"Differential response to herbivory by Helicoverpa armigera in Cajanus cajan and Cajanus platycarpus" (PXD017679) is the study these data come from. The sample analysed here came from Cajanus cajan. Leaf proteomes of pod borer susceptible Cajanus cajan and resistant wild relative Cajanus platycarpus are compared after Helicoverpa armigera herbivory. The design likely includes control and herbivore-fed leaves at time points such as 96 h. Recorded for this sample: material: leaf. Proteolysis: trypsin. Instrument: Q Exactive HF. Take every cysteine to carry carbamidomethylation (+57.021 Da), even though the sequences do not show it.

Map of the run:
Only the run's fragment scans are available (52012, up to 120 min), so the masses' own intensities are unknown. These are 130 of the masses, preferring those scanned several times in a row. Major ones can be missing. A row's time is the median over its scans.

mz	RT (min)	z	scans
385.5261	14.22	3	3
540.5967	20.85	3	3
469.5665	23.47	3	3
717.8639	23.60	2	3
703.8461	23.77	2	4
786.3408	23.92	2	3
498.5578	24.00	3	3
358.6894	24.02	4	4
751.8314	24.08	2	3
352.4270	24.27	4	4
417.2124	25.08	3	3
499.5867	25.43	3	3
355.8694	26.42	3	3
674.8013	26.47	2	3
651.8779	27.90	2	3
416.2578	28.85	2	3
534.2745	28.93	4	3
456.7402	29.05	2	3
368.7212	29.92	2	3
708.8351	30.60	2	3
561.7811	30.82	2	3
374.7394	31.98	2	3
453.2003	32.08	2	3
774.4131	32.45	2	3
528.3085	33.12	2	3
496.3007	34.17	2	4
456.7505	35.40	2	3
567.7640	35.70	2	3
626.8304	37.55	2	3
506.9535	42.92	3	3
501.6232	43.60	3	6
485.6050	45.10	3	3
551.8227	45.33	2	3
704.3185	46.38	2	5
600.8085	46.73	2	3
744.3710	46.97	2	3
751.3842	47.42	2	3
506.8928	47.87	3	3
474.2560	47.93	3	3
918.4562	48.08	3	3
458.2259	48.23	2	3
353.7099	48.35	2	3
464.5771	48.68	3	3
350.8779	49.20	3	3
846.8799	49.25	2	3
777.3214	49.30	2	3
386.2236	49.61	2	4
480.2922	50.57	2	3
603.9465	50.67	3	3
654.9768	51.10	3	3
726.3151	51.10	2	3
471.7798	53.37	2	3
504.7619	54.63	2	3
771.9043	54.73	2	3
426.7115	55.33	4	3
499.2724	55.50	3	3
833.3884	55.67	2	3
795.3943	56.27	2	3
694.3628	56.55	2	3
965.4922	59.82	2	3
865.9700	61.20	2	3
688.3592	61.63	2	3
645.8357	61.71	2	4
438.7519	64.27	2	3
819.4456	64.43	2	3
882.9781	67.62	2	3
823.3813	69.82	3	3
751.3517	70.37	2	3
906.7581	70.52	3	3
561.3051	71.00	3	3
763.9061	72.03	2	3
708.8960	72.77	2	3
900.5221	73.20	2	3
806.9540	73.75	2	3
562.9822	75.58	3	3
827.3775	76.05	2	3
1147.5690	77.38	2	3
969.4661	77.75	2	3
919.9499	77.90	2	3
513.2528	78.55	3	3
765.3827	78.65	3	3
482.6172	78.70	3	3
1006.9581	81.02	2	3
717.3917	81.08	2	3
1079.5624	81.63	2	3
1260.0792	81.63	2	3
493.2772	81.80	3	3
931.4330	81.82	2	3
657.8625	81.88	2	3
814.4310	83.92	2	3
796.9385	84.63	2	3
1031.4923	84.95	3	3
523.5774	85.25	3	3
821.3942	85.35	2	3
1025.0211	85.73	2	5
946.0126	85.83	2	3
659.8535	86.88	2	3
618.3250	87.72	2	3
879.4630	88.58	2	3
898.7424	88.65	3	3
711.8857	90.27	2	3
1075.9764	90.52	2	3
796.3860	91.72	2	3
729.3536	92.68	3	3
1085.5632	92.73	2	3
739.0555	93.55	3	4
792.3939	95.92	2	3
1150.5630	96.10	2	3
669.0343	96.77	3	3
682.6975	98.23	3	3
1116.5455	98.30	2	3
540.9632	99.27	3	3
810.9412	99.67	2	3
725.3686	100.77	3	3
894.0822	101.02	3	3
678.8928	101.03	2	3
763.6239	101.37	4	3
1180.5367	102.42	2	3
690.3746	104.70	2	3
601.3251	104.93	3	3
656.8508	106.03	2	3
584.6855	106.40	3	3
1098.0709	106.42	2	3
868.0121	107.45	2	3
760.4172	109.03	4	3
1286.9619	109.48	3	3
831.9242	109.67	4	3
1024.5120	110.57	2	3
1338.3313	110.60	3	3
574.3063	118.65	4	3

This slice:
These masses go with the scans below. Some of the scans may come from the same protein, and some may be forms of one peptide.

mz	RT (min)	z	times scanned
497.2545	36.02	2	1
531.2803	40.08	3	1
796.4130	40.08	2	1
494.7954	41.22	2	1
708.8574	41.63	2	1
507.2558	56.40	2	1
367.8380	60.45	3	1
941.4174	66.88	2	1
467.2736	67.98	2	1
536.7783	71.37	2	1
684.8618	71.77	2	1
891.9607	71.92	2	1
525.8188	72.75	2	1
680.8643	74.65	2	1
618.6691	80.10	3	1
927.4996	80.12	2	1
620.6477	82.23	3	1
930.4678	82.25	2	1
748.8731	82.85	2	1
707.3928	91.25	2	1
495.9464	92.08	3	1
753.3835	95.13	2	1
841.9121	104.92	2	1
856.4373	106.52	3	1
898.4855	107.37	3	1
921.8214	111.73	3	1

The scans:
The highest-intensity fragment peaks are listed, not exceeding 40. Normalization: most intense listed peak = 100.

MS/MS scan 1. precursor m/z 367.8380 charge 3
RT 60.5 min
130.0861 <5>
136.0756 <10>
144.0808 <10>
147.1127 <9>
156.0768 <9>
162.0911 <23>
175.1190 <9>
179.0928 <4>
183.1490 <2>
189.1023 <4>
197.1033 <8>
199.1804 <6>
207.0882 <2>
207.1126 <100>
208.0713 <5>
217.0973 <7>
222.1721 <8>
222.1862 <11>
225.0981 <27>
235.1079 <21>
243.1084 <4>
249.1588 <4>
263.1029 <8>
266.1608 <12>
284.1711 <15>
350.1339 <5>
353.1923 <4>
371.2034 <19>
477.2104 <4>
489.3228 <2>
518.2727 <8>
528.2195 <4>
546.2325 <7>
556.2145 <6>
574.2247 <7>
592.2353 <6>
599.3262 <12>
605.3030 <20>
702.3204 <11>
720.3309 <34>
Ranking:
1. FSFDSFSHK (0.99)
Matched peaks: a2 207.1126, y6 720.3309, internal-SH 225.0981, b2 235.1079, y5 605.3030, y3 371.2034, y2 284.1711, y2-H2O 266.1608, y6-H2O 702.3204, y1 147.1127, internal-FD 263.1029, internal-SH-CO 197.1033, y4 518.2727, b2-H2O 217.0973, internal-SFD 350.1339, y1-NH3 130.0861, y3-H2O 353.1923, internal-SH-H2O 207.0882

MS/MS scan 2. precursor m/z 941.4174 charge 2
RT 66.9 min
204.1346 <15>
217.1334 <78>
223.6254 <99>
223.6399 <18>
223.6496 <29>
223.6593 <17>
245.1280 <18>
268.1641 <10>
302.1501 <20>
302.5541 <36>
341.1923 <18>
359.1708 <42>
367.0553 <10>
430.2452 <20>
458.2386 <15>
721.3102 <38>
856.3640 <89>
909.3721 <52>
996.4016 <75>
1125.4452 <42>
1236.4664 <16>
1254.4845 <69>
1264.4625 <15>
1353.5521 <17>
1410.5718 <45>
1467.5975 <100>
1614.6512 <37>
Ranking:
1. GLPFGGVEESGMGCYHGK (0.99)
Matched peaks: y14 1467.5975, y16²⁺ 856.3640, internal-PF-CO 217.1334, y9 996.4016, y11 1254.4845, y8 909.3721, y13 1410.5718, y10 1125.4452, internal-PFGG 359.1708, y6 721.3102, y15 1614.6512, internal-PFG 302.1501, y3 341.1923, internal-PF 245.1280, y12 1353.5521, y11-H2O 1236.4664, y2 204.1346, internal-PFGGV 458.2386, b3 268.1641

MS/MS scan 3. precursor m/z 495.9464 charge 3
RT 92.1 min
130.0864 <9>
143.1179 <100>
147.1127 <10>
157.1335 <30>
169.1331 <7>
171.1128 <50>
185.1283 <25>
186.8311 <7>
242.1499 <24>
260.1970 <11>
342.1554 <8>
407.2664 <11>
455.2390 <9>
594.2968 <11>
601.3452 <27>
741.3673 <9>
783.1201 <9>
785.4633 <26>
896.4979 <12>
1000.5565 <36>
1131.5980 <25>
Ranking:
1. AVALMSQALGHFLK (0.99)
Matched peaks: a2 143.1179, b2 171.1128, y9 1000.5565, internal-AL-CO 157.1335, y5 601.3452, y7 785.4633, y10 1131.5980, internal-AL 185.1283, b3 242.1499, y8-NH3 896.4979, y2 260.1970, y3 407.2664, y1 147.1127, internal-LGHF 455.2390, y1-NH3 130.0864, internal-GHF 342.1554

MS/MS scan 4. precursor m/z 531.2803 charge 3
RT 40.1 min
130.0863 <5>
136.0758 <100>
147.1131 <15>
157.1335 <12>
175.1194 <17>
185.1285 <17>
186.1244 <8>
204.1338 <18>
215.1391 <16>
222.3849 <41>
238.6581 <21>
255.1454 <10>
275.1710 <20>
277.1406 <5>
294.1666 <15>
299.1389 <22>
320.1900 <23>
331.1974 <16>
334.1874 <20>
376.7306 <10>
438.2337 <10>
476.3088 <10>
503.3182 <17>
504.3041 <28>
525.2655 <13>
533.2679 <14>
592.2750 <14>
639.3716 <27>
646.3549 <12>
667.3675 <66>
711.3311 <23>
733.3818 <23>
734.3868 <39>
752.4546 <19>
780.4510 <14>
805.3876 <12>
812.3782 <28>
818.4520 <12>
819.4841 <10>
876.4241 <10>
Ranking:
1. HRPIYITGESYAGK (0.99)
Matched peaks: imm. Y 136.0758, b5 667.3675, b4 504.3041, y8 812.3782, a5 639.3716, y7 711.3311, b5²⁺ 334.1874, y3 275.1710, a6 752.4546, y2 204.1338, internal-IT 215.1391, b2 294.1666, y1 147.1131, b6 780.4510, y5 525.2655, y4 438.2337, a4 476.3088, y2-H2O 186.1244, b2-NH3 277.1406, y1-NH3 130.0863

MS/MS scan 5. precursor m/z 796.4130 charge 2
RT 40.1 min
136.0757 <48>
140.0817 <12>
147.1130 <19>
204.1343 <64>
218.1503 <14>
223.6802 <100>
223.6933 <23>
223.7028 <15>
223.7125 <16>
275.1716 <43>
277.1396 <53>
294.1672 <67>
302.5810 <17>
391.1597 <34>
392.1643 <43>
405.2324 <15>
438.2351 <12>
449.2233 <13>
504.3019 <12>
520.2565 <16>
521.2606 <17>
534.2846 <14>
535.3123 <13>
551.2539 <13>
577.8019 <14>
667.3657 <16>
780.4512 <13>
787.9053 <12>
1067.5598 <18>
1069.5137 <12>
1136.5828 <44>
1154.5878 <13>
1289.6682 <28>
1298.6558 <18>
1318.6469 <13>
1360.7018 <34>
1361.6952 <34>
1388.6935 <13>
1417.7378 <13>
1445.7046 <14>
Same neutral mass as scan 4, at another charge and at about the same time. Shared peaks include scan 4's b2, b4, b5, b6, y1, y2, y3 and y4.
Ranking:
1. HRPIYITGESYAGK (0.99)
Matched peaks: b2 294.1672, y2 204.1343, b2-NH3 277.1396, imm. Y 136.0757, b10-H2O 1136.5828, y3 275.1716, a12+i 1361.6952, a12 1360.7018, y1 147.1130, b9 1067.5598, y12 1298.6558, b5 667.3657, b9²⁺ 534.2846, b13 1445.7046, b10²⁺ 577.8019, b6 780.4512, b12 1388.6935, b10 1154.5878, precursor-NH3²⁺ 787.9053, y4 438.2351, b4 504.3019

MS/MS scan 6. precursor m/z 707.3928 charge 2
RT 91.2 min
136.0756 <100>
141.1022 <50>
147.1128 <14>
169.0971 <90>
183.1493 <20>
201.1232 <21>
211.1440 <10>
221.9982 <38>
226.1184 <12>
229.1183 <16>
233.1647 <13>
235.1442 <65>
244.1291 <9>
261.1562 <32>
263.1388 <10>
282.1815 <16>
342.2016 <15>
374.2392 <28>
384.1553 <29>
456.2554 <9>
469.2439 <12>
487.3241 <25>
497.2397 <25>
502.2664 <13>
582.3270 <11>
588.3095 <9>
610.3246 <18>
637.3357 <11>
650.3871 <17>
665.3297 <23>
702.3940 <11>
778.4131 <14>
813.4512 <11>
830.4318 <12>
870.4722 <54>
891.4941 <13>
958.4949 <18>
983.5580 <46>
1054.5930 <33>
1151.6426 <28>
Ranking:
1. YVPAIGYYILNK (0.99)
Matched peaks: imm. Y 136.0756, internal-PA 169.0971, a2 235.1442, y7 870.4722, internal-PA-CO 141.1022, y8 983.5580, y9 1054.5930, y2 261.1562, internal-GYY 384.1553, y3 374.2392, y10 1151.6426, internal-IGYY 497.2397, y4 487.3241, internal-PAIGYY 665.3297, y5 650.3871, internal-PAI 282.1815, y1 147.1128, internal-PAIGY 502.2664, y6 813.4512, b2 263.1388, y2-NH3 244.1291

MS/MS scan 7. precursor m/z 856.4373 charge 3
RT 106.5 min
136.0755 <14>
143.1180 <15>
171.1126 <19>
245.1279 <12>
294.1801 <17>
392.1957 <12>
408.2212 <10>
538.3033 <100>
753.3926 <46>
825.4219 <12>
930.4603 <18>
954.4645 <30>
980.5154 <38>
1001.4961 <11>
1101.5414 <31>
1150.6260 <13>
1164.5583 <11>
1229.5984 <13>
Ranking:
1. VAEQLFHEFQSTGLNISQPFFK (0.90)
Matched peaks: y4 538.3033, y6 753.3926, y8 980.5154, b9 1101.5414, b8 954.4645, b2 171.1126, y2 294.1801, a2 143.1180, y10 1150.6260, b10 1229.5984, b7 825.4219, internal-PFF 392.1957, internal-PF 245.1279

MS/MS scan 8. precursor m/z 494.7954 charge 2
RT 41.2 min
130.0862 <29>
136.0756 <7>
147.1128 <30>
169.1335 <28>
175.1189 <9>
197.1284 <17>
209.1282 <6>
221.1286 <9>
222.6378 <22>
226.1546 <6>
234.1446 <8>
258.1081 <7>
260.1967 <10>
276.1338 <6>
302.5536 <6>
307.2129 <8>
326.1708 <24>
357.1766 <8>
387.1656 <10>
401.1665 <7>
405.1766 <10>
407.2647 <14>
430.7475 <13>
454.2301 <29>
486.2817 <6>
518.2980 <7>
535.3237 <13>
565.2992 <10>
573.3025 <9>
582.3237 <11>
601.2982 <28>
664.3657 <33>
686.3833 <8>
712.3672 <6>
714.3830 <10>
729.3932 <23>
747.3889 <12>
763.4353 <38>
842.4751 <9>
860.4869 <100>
Ranking:
1. KPVEQFLK (0.99)
Matched peaks: y7 860.4869, y6 763.4353, y5 664.3657, y1 147.1128, y1-NH3 130.0862, internal-PVEQ 454.2301, internal-PV-CO 169.1335, internal-PVEQF 601.2982, internal-PVE 326.1708, b6 729.3932, internal-PV 197.1284, y3 407.2647, y4 535.3237, y7²⁺ 430.7475, b5 582.3237, b5-NH3 565.2992, internal-EQF-H2O 387.1656, y2 260.1967, internal-PVEQFL 714.3830, internal-EQF 405.1766, b7 842.4751, internal-VEQ 357.1766, b3-H2O 307.2129, internal-EQ 258.1081, y4-NH3 518.2980, b6-NH3 712.3672, b2 226.1546, internal-QF 276.1338, precursor-NH3²⁺ 486.2817, b2-NH3 209.1282

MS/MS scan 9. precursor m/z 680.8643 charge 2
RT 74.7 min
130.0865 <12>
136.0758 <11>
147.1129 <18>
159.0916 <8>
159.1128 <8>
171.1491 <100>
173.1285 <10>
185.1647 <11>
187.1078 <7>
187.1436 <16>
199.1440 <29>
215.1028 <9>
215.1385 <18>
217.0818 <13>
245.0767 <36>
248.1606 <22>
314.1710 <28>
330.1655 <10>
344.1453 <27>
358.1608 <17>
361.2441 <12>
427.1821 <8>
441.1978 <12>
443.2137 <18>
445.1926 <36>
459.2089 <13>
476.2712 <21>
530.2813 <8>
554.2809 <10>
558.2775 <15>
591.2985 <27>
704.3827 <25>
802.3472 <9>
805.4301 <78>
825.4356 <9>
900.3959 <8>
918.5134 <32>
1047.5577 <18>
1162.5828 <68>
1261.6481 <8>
Ranking:
1. VVDEITLDDITK (0.99)
Matched peaks: a2 171.1491, y7 805.4301, y10 1162.5828, internal-TLDD 445.1926, internal-DE 245.0767, y8 918.5134, b2 199.1440, b3 314.1710, y5 591.2985, internal-VDE 344.1453, y6 704.3827, y2 248.1606, y4 476.2712, internal-IT 215.1385, y1 147.1129, b4 443.2137, y9 1047.5577, internal-DEI 358.1608, internal-IT-CO 187.1436, internal-DEIT 459.2089, internal-DE-CO 217.0818, y1-NH3 130.0865, y3 361.2441, internal-TLD 330.1655, internal-VD 215.1028, y11 1261.6481, internal-VD-CO 187.1078

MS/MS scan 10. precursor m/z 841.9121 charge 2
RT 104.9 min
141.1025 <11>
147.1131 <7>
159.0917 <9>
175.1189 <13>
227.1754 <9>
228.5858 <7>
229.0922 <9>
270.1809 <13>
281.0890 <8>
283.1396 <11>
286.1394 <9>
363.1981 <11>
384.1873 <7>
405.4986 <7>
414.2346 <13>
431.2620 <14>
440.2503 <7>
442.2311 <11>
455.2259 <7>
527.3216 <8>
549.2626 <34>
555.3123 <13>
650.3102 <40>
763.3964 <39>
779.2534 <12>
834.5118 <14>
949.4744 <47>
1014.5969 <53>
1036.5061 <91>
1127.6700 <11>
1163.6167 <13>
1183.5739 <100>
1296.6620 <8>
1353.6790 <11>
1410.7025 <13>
Ranking:
1. ASNGGLFSWLTGETSR (0.99)
Matched peaks: y10 1183.5739, y9 1036.5061, y8 949.4744, y6 650.3102, y7 763.3964, y5 549.2626, y13 1410.7025, y1 175.1189, y12 1353.6790, y3 363.1981, internal-NGG 229.0922, imm. W 159.0917, y11 1296.6620

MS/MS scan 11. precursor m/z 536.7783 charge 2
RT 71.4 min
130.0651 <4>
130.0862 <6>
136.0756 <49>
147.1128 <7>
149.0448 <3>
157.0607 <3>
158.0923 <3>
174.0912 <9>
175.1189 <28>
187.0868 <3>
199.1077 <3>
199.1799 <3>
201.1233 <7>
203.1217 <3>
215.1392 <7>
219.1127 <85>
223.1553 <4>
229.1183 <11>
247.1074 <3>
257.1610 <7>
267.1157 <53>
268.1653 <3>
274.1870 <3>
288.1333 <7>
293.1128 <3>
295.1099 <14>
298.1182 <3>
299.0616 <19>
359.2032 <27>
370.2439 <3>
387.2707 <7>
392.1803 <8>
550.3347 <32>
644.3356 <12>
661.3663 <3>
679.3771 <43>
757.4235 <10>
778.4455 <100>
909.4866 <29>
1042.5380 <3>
Ranking:
1. YMVEYLVR (0.99)
Matched peaks: y6 778.4455, a2 267.1157, imm. Y 136.0756, y5 679.3771, y4 550.3347, y7 909.4866, y1 175.1189, b2 295.1099, internal-VE 229.1183, internal-VEY 392.1803, y3 387.2707, y2-NH3 257.1610, internal-VE-CO 201.1233, y5-H2O 661.3663, y3-NH3 370.2439, internal-EY 293.1128, y1-NH3 158.0923, y2 274.1870

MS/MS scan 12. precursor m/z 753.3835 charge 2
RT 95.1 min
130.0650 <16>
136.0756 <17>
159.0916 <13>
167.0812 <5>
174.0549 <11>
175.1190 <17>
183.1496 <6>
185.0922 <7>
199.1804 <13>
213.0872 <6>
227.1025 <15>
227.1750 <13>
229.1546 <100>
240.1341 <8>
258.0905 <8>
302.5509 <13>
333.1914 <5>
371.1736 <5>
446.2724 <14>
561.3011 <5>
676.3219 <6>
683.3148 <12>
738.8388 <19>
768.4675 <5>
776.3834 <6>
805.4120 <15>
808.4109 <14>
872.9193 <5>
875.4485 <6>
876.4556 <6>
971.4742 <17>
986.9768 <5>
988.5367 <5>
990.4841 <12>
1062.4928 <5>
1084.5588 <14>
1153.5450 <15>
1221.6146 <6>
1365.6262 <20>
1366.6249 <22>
Ranking: no peptide assigned

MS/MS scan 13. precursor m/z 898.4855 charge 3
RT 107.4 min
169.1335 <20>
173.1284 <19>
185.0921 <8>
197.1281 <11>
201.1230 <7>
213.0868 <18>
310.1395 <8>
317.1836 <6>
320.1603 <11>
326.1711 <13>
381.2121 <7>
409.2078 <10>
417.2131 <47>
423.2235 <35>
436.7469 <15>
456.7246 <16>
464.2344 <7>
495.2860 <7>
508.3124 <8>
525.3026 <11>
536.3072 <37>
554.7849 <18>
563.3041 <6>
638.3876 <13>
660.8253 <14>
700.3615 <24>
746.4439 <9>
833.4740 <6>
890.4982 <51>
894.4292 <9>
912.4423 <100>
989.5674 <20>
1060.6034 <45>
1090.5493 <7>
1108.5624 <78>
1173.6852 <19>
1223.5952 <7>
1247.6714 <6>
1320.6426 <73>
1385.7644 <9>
Ranking:
1. SLPPLDIPLSGVALPDPVPDHVETSK (0.90)
Matched peaks: y8 912.4423, y10 1108.5624, y12 1320.6426, internal-PPLDI 536.3072, internal-PPLD 423.2235, y6 700.3615, internal-PV-CO 169.1335, a2 173.1284, internal-PD 213.0868, y10²⁺ 554.7849, y8²⁺ 456.7246, y12²⁺ 660.8253, internal-PLD 326.1711, internal-PLSGVA 525.3026, internal-PV 197.1281, internal-PDPV 409.2078, y8-H2O 894.4292, internal-PD-CO 185.0921, b5 508.3124, internal-PDP 310.1395, y11 1223.5952, b2 201.1230, y4 464.2344, y10-H2O 1090.5493, y5 563.3041, b8 833.4740, y3-H2O 317.1836

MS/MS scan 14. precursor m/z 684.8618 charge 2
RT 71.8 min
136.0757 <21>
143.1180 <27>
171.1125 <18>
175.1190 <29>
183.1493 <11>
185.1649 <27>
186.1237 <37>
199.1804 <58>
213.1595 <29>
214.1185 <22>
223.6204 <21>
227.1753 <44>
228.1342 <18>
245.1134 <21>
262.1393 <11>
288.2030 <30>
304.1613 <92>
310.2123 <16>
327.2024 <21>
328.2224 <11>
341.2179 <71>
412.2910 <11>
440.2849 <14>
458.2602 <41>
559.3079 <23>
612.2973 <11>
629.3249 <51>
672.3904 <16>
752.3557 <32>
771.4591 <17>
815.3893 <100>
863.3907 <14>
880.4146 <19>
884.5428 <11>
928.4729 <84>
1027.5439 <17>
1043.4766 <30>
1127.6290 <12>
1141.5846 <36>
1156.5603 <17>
Ranking:
1. VLLYQGEYDLR (0.98)
Matched peaks: y6 752.3557, y8 1043.4766, y2 288.2030, b2 213.1595, y1 175.1190, a2 185.1649, imm. Y 136.0757, y7 880.4146, y9 1156.5603, y7-NH3 863.3907
Probable second peptide in the scan: GIAGGELVITPVDK/2 at m/z 684.89, with b2 171.1125, y2 262.1393, y4 458.2602, y5 559.3079, y6 672.3904, y7 771.4591, y8 884.5428, y11 1127.6290

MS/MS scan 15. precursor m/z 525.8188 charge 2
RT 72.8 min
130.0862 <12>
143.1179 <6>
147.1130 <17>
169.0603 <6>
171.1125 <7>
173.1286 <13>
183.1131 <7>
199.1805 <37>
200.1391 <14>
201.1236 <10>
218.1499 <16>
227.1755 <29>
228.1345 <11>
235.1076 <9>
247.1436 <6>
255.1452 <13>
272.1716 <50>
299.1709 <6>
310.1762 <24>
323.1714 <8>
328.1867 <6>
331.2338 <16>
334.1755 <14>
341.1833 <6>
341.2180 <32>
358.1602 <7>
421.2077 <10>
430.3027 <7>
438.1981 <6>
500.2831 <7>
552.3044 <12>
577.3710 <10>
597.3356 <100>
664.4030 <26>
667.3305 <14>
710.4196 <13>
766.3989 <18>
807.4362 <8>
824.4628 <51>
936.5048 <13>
Ranking:
1. LLNLPVEPR (0.99)
Matched peaks: y5 597.3356, y7 824.4628, y2 272.1716, a2 199.1805, b3 341.2180, b2 227.1755, internal-LN-CO 200.1391, y2-NH3 255.1452, y6 710.4196, internal-LN 228.1345, y7-NH3 807.4362, y4 500.2831, y5²⁺ 299.1709
Probable second peptide in the scan: LGIVDIEYK/2 at m/z 525.30, with y1 147.1130, b2 171.1125, y2 310.1762, y4 552.3044, y5 667.3305, y6 766.3989, y8 936.5048

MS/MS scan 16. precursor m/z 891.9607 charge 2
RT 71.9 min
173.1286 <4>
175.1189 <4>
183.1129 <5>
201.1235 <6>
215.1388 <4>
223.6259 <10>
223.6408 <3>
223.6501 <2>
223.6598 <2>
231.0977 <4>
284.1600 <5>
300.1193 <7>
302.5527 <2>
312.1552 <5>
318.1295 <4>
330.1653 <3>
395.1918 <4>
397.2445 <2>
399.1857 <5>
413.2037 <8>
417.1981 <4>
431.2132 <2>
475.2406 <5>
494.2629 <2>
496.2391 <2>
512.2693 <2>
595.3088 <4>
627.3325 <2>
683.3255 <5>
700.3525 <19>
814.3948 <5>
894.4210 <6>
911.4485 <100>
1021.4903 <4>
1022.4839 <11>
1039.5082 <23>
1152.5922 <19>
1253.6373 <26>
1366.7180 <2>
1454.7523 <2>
Ranking:
1. VTESLTLQPNPGAWNR (0.99)
Matched peaks: y8 911.4485, y11 1253.6373, y9 1039.5082, y10 1152.5922, y6 700.3525, y9-NH3 1022.4839, internal-TES-H2O 300.1193, b2 201.1235, y8-NH3 894.4210, b2-H2O 183.1129, y7 814.3948, b3-H2O 312.1552, y3 475.2406, y6-NH3 683.3255, b4-H2O 399.1857, y1 175.1189, internal-TES 318.1295, a2 173.1286, internal-LT 215.1388, b4 417.1981, internal-TE 231.0977, b3 330.1653, b5-H2O 512.2693, internal-TESL 431.2132, y12 1366.7180

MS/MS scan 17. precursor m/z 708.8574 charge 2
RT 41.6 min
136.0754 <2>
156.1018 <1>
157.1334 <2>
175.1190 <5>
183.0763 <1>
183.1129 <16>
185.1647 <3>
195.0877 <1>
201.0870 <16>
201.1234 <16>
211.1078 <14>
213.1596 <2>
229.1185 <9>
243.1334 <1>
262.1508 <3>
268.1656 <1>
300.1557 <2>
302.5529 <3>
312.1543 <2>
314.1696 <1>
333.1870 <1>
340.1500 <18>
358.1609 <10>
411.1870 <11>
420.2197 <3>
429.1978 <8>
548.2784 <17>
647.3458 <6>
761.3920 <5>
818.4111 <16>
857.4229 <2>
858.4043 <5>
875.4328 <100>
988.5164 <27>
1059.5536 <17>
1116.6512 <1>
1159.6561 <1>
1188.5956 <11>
Ranking:
1. EVEAIGGNVGASASR (0.99)
Matched peaks: y10 875.4328, y11 988.5164, b3-H2O 340.1500, y12 1059.5536, y6 548.2784, y9 818.4111, a2 201.1234, internal-EA 201.0870, b2-H2O 211.1078, y13 1188.5956, b4-H2O 411.1870, b3 358.1609, b2 229.1185, b4 429.1978, y7 647.3458, y8 761.3920, y10-NH3 858.4043, y1 175.1190, y2 262.1508, y4 420.2197, internal-VEA 300.1557, y10-H2O 857.4229, y3 333.1870, internal-EAI 314.1696, internal-EA-H2O 183.0763

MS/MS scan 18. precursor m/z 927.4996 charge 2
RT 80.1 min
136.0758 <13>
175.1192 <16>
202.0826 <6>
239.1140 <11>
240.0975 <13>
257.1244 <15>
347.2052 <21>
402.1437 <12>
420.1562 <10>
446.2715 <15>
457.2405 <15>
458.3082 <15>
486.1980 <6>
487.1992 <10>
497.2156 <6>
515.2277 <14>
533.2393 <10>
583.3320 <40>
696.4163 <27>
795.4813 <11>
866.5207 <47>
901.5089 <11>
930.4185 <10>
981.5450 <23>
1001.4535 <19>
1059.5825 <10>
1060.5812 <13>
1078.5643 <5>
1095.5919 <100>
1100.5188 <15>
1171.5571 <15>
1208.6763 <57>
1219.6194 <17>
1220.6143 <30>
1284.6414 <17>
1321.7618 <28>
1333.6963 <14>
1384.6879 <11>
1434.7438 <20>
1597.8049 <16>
Ranking:
1. ISSGGMLINDAVIHVATR (0.99)
Matched peaks: y10 1095.5919, y11 1208.6763, y8 866.5207, y5 583.3320, y12 1321.7618, y6 696.4163, y9 981.5450, y3 347.2052, y1 175.1192, y4 446.2715, b6-H2O 515.2277, y7 795.4813, b6 533.2393, internal-SGG 202.0826, y10-NH3 1078.5643

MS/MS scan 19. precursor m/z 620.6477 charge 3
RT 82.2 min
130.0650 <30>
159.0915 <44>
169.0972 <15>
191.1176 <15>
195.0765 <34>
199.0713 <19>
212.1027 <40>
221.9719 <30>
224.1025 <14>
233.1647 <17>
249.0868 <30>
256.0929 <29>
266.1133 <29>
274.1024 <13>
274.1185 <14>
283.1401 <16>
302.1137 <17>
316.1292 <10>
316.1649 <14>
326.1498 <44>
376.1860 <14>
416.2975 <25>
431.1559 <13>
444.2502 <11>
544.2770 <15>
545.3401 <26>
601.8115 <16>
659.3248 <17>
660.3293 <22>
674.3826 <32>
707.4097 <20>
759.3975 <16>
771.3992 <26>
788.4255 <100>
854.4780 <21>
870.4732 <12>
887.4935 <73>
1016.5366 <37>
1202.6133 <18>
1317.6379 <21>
Ranking:
1. NPAFLDWEVNEELRK (0.99)
Matched peaks: y6 788.4255, y7 887.4935, imm. W 159.0915, b2 212.1027, y8 1016.5366, b2-NH3 195.0765, y5 674.3826, b3-NH3 266.1133, y4 545.3401, y6-NH3 771.3992, y3 416.2975, y10 1317.6379, y9 1202.6133, internal-DW 302.1137, y10²⁺ 659.3248, y9²⁺ 601.8115, b3 283.1401, internal-PA 169.0972, internal-PAFLD 544.2770, internal-PAF 316.1649, internal-DW-CO 274.1185, internal-FLD 376.1860, internal-DWE 431.1559, y7-NH3 870.4732, y7²⁺ 444.2502, internal-WE 316.1292

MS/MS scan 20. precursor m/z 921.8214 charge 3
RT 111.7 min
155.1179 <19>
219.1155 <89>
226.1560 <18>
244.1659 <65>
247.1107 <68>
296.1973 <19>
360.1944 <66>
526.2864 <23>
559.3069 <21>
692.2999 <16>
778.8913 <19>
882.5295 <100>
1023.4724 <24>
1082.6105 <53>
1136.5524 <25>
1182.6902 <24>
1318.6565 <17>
Ranking:
1. M[+15.9949]VLAASGVEHEELLSVAEPLLSDLPK (0.60)
2. something unlisted (0.40)
Matched peaks: y8 882.5295, a2 219.1155, b2 247.1107, b3 360.1944, y2 244.1659, y10 1082.6105, internal-PLLSD 526.2864, y5 559.3069, b3-CH4SO 296.1973, y2-H2O 226.1560, b13-CH4SO 1318.6565

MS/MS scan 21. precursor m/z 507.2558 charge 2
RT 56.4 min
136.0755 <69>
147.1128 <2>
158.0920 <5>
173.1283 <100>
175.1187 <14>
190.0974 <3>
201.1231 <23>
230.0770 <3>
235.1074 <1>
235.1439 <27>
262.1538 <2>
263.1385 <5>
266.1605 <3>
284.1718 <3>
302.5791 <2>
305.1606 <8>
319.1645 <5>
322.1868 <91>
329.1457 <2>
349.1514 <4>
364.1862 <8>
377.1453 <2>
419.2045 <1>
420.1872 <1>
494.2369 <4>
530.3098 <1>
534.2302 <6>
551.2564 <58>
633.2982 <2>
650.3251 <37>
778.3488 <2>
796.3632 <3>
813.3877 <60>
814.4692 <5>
Ranking:
1. SIYVGGDFR (0.99)
Matched peaks: a2 173.1283, y2 322.1868, imm. Y 136.0755, y7 813.3877, y5 551.2564, y6 650.3251, internal-YV-CO 235.1439, b2 201.1231, y1 175.1187, y2-NH3 305.1606, b3 364.1862, y5-NH3 534.2302, y1-NH3 158.0920, internal-YV 263.1385, y4 494.2369, internal-GGD 230.0770, y7-NH3 796.3632, y6-NH3 633.2982, internal-GGDF 377.1453, internal-VGGD 329.1457, y3-NH3 420.1872, y3-H2O 419.2045

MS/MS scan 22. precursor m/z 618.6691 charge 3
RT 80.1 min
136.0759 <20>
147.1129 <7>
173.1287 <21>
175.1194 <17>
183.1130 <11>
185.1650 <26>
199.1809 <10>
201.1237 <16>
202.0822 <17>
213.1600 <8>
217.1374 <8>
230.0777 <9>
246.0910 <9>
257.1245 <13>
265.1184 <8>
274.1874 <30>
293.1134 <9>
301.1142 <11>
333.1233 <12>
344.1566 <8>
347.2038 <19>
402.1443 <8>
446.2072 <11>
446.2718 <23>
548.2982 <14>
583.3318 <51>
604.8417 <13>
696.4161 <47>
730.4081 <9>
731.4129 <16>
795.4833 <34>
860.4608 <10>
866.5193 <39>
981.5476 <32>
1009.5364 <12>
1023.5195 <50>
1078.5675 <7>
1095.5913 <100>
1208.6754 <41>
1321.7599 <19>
The same neutral mass as scan 18, at another charge and at about the same time. The peaks in common include that scan's y5, y6, y7, y8, y9, y10, y11 and y12.
Ranking:
1. ISSGGMLINDAVIHVATR (0.99)
Matched peaks: y10 1095.5913, y5 583.3318, y6 696.4161, y11 1208.6754, y8 866.5193, y7 795.4833, y9 981.5476, internal-VI-CO 185.1650, y4 446.2718, a2 173.1287, y3 347.2038, y12 1321.7599, y1 175.1194, internal-SGG 202.0822, b2 201.1237, y10²⁺ 548.2982, y11²⁺ 604.8417, internal-SGGM 333.1233, internal-NDA 301.1142, b2-H2O 183.1130, internal-GGM 246.0910, internal-ND 230.0777, internal-VI 213.1600, y10-NH3 1078.5675

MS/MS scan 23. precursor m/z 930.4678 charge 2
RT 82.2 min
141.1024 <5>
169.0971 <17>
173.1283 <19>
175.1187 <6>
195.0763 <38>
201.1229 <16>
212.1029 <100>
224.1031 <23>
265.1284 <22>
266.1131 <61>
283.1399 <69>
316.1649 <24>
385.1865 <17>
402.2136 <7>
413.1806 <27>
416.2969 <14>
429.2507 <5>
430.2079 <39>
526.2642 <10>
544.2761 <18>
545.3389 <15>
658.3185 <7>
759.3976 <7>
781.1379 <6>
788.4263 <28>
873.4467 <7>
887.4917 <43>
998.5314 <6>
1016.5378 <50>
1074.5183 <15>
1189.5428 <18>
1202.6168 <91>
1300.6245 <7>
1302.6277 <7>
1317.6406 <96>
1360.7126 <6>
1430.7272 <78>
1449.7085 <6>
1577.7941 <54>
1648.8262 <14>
Same neutral mass as scan 19, at another charge and at about the same time. The peaks in common include scan 19's b3, y3, y4, y6, y7, y8, y9 and y10.
Ranking:
1. NPAFLDWEVNEELRK (0.99)
Matched peaks: b2 212.1029, y10 1317.6406, y9 1202.6168, y11 1430.7272, b3 283.1399, b3-NH3 266.1131, y12 1577.7941, y8 1016.5378, y7 887.4917, b4 430.2079, b2-NH3 195.0763, y6 788.4263, b4-NH3 413.1806, internal-PAF 316.1649, b3-H2O 265.1284, internal-PAFLD 544.2761, internal-PA 169.0971, y4 545.3389, y13 1648.8262, y3 416.2969, b5-NH3 526.2642, a4 402.2136, y14²⁺ 873.4467, y10-NH3 1300.6245, b6 658.3185, y8-H2O 998.5314, internal-PA-CO 141.1024, internal-PAFL 429.2507

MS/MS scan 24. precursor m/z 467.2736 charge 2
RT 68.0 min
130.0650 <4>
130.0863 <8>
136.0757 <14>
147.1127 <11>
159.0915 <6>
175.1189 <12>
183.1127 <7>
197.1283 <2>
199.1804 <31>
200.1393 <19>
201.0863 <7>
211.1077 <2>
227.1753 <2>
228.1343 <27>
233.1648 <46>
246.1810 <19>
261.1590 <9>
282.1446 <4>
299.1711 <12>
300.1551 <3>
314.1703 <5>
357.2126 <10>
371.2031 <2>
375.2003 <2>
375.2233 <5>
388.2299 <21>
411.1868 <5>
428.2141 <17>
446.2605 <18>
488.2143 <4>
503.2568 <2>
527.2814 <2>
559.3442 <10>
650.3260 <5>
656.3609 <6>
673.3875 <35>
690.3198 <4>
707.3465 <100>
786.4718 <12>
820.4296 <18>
Ranking:
1. FLNIAEVK (0.99)
Matched peaks: a2 233.1648, y6 673.3875, y2 246.1810, y4 446.2605, internal-NIAE 428.2141, internal-NIA 299.1711, y7 786.4718, y1 147.1127, y5 559.3442, y3-H2O 357.2126, b2 261.1590, y1-NH3 130.0863, y6-NH3 656.3609, internal-IAE 314.1703, y3 375.2233, internal-AEV-H2O 282.1446, internal-AEV 300.1551, b3 375.2003
Probable second peptide in the scan: IIGFDNVR/2 at m/z 467.26, with y1 175.1189, b2 227.1753, y3 388.2299, y4 503.2568, y5 650.3260, y6 707.3465, y7 820.4296

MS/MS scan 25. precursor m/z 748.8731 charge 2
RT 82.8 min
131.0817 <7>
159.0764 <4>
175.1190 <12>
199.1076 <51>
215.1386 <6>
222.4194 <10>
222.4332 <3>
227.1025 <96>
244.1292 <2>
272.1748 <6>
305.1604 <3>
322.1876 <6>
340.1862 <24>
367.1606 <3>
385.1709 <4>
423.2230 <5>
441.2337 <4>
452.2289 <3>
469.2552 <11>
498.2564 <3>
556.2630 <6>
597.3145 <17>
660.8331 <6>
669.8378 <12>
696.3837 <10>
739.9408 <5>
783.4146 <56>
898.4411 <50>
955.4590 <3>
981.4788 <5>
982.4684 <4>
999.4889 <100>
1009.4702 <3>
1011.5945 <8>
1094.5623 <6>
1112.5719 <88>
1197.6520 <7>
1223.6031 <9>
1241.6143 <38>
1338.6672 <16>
Ranking:
1. APESLQDFTFVSR (0.45)
2. APSELQDFTFVSR (0.05)
3. something unlisted (0.50)
Matched peaks (first sequence): y8 999.4889, y9 1112.5719, y1 175.1190, y9-H2O 1094.5623, y8-H2O 981.4788, b4 385.1709, y8-NH3 982.4684, b5 498.2564, b4-H2O 367.1606

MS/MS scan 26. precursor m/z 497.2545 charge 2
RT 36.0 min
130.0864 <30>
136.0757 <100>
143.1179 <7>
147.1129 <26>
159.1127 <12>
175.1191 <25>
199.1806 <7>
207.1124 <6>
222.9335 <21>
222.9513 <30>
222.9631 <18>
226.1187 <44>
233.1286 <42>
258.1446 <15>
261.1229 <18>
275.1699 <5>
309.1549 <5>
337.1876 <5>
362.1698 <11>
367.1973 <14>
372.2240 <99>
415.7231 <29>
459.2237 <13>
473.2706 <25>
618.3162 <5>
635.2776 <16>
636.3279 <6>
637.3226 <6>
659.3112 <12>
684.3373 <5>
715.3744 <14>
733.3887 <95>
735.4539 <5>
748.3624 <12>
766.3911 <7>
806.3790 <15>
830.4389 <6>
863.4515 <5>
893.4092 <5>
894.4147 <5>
Ranking:
1. YPPYTPQK (0.99)
Matched peaks: imm. Y 136.0757, y3 372.2240, y6 733.3887, internal-PQ 226.1187, a2 233.1286, y1-NH3 130.0864, y7²⁺ 415.7231, y1 147.1129, y4 473.2706, b2 261.1229, y2-NH3 258.1446, y6²⁺ 367.1973, y6-H2O 715.3744, internal-PPYT 459.2237, internal-PYT 362.1698, y5 636.3279, y7 830.4389, internal-PPYTPQ 684.3373, y2 275.1699

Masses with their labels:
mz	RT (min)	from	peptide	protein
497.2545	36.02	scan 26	YPPYTPQK	Aldehyde dehydrogenase (A0A151R7B9)
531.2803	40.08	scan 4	HRPIYITGESYAGK	Carboxypeptidase (A0A151RE28)
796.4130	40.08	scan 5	HRPIYITGESYAGK	Carboxypeptidase (A0A151RE28)
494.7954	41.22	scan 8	KPVEQFLK	Complex III subunit II (A0A151SH09)
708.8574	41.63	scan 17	EVEAIGGNVGASASR	Complex III subunit II (A0A151SH09)
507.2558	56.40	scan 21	SIYVGGDFR	Complex III subunit II (A0A151SH09)
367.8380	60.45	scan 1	FSFDSFSHK	Aldehyde dehydrogenase (A0A151R7B9)
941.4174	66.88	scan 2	GLPFGGVEESGMGCYHGK	Aldehyde dehydrogenase (A0A151R7B9)
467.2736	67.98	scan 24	FLNIAEVK	Carboxypeptidase (A0A151RE28)
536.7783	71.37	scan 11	YMVEYLVR	Carboxypeptidase (A0A151RE28)
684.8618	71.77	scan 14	VLLYQGEYDLR	Carboxypeptidase (A0A151RE28)
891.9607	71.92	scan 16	VTESLTLQPNPGAWNR	a variant or close relative of Carboxypeptidase (A0A151RE28)
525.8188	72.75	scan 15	LLNLPVEPR	Amine oxidase domain-containing protein (A0A151SW49)
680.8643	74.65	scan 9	VVDEITLDDITK	Complex III subunit II (A0A151SH09)
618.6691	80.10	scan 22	ISSGGMLINDAVIHVATR	Aldehyde dehydrogenase (A0A151R7B9)
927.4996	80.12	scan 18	ISSGGMLINDAVIHVATR	Aldehyde dehydrogenase (A0A151R7B9)
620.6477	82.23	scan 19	NPAFLDWEVNEELRK	Complex III subunit II (A0A151SH09)
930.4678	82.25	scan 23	NPAFLDWEVNEELRK	Complex III subunit II (A0A151SH09)
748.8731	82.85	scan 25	APESLQDFTFVSR (only a guess)	UPF0261 protein SACE-5696 (A0A151RMF6), if the peptide is right
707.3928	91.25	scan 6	YVPAIGYYILNK	Carboxypeptidase (A0A151RE28)
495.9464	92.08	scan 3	AVALMSQALGHFLK	UPF0261 protein SACE-5696 (A0A151RMF6)
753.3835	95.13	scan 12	unknown	-
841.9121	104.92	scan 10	ASNGGLFSWLTGETSR	Complex III subunit II (A0A151SH09)
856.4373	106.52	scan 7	VAEQLFHEFQSTGLNISQPFFK	Amine oxidase domain-containing protein (A0A151SW49)
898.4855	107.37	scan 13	SLPPLDIPLSGVALPDPVPDHVETSK	Complex III subunit II (A0A151SH09)
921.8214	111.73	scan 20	M[+15.9949]VLAASGVEHEELLSVAEPLLSDLPK (uncertain)	Complex III subunit II (A0A151SH09), if the peptide is right

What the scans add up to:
- Scans 1, 2, 18, 22 and 26: 4 peptides of Aldehyde dehydrogenase (KK1_040355, A0A151R7B9). These scans cover residues 451-495 and 511-518 of its 541 residues.
- Scans 4, 5, 6, 11, 14, 16 and 24: 6 peptides of Carboxypeptidase (KK1_037757, A0A151RE28) or of its close relatives.
- Scans 7 and 15: 2 peptides of Amine oxidase domain-containing protein (KK1_014442, A0A151SW49). These scans cover residues 72-80 and 155-176 of its 237 residues.
- Scans 8, 9, 10, 13, 17, 19, 21 and 23: 7 peptides of Complex III subunit II (KK1_000296, A0A151SH09). These scans cover residues 35-76, 141-155, 182-196, 291-299 and 453-472 of its 506 residues. Scan 20 may belong here too.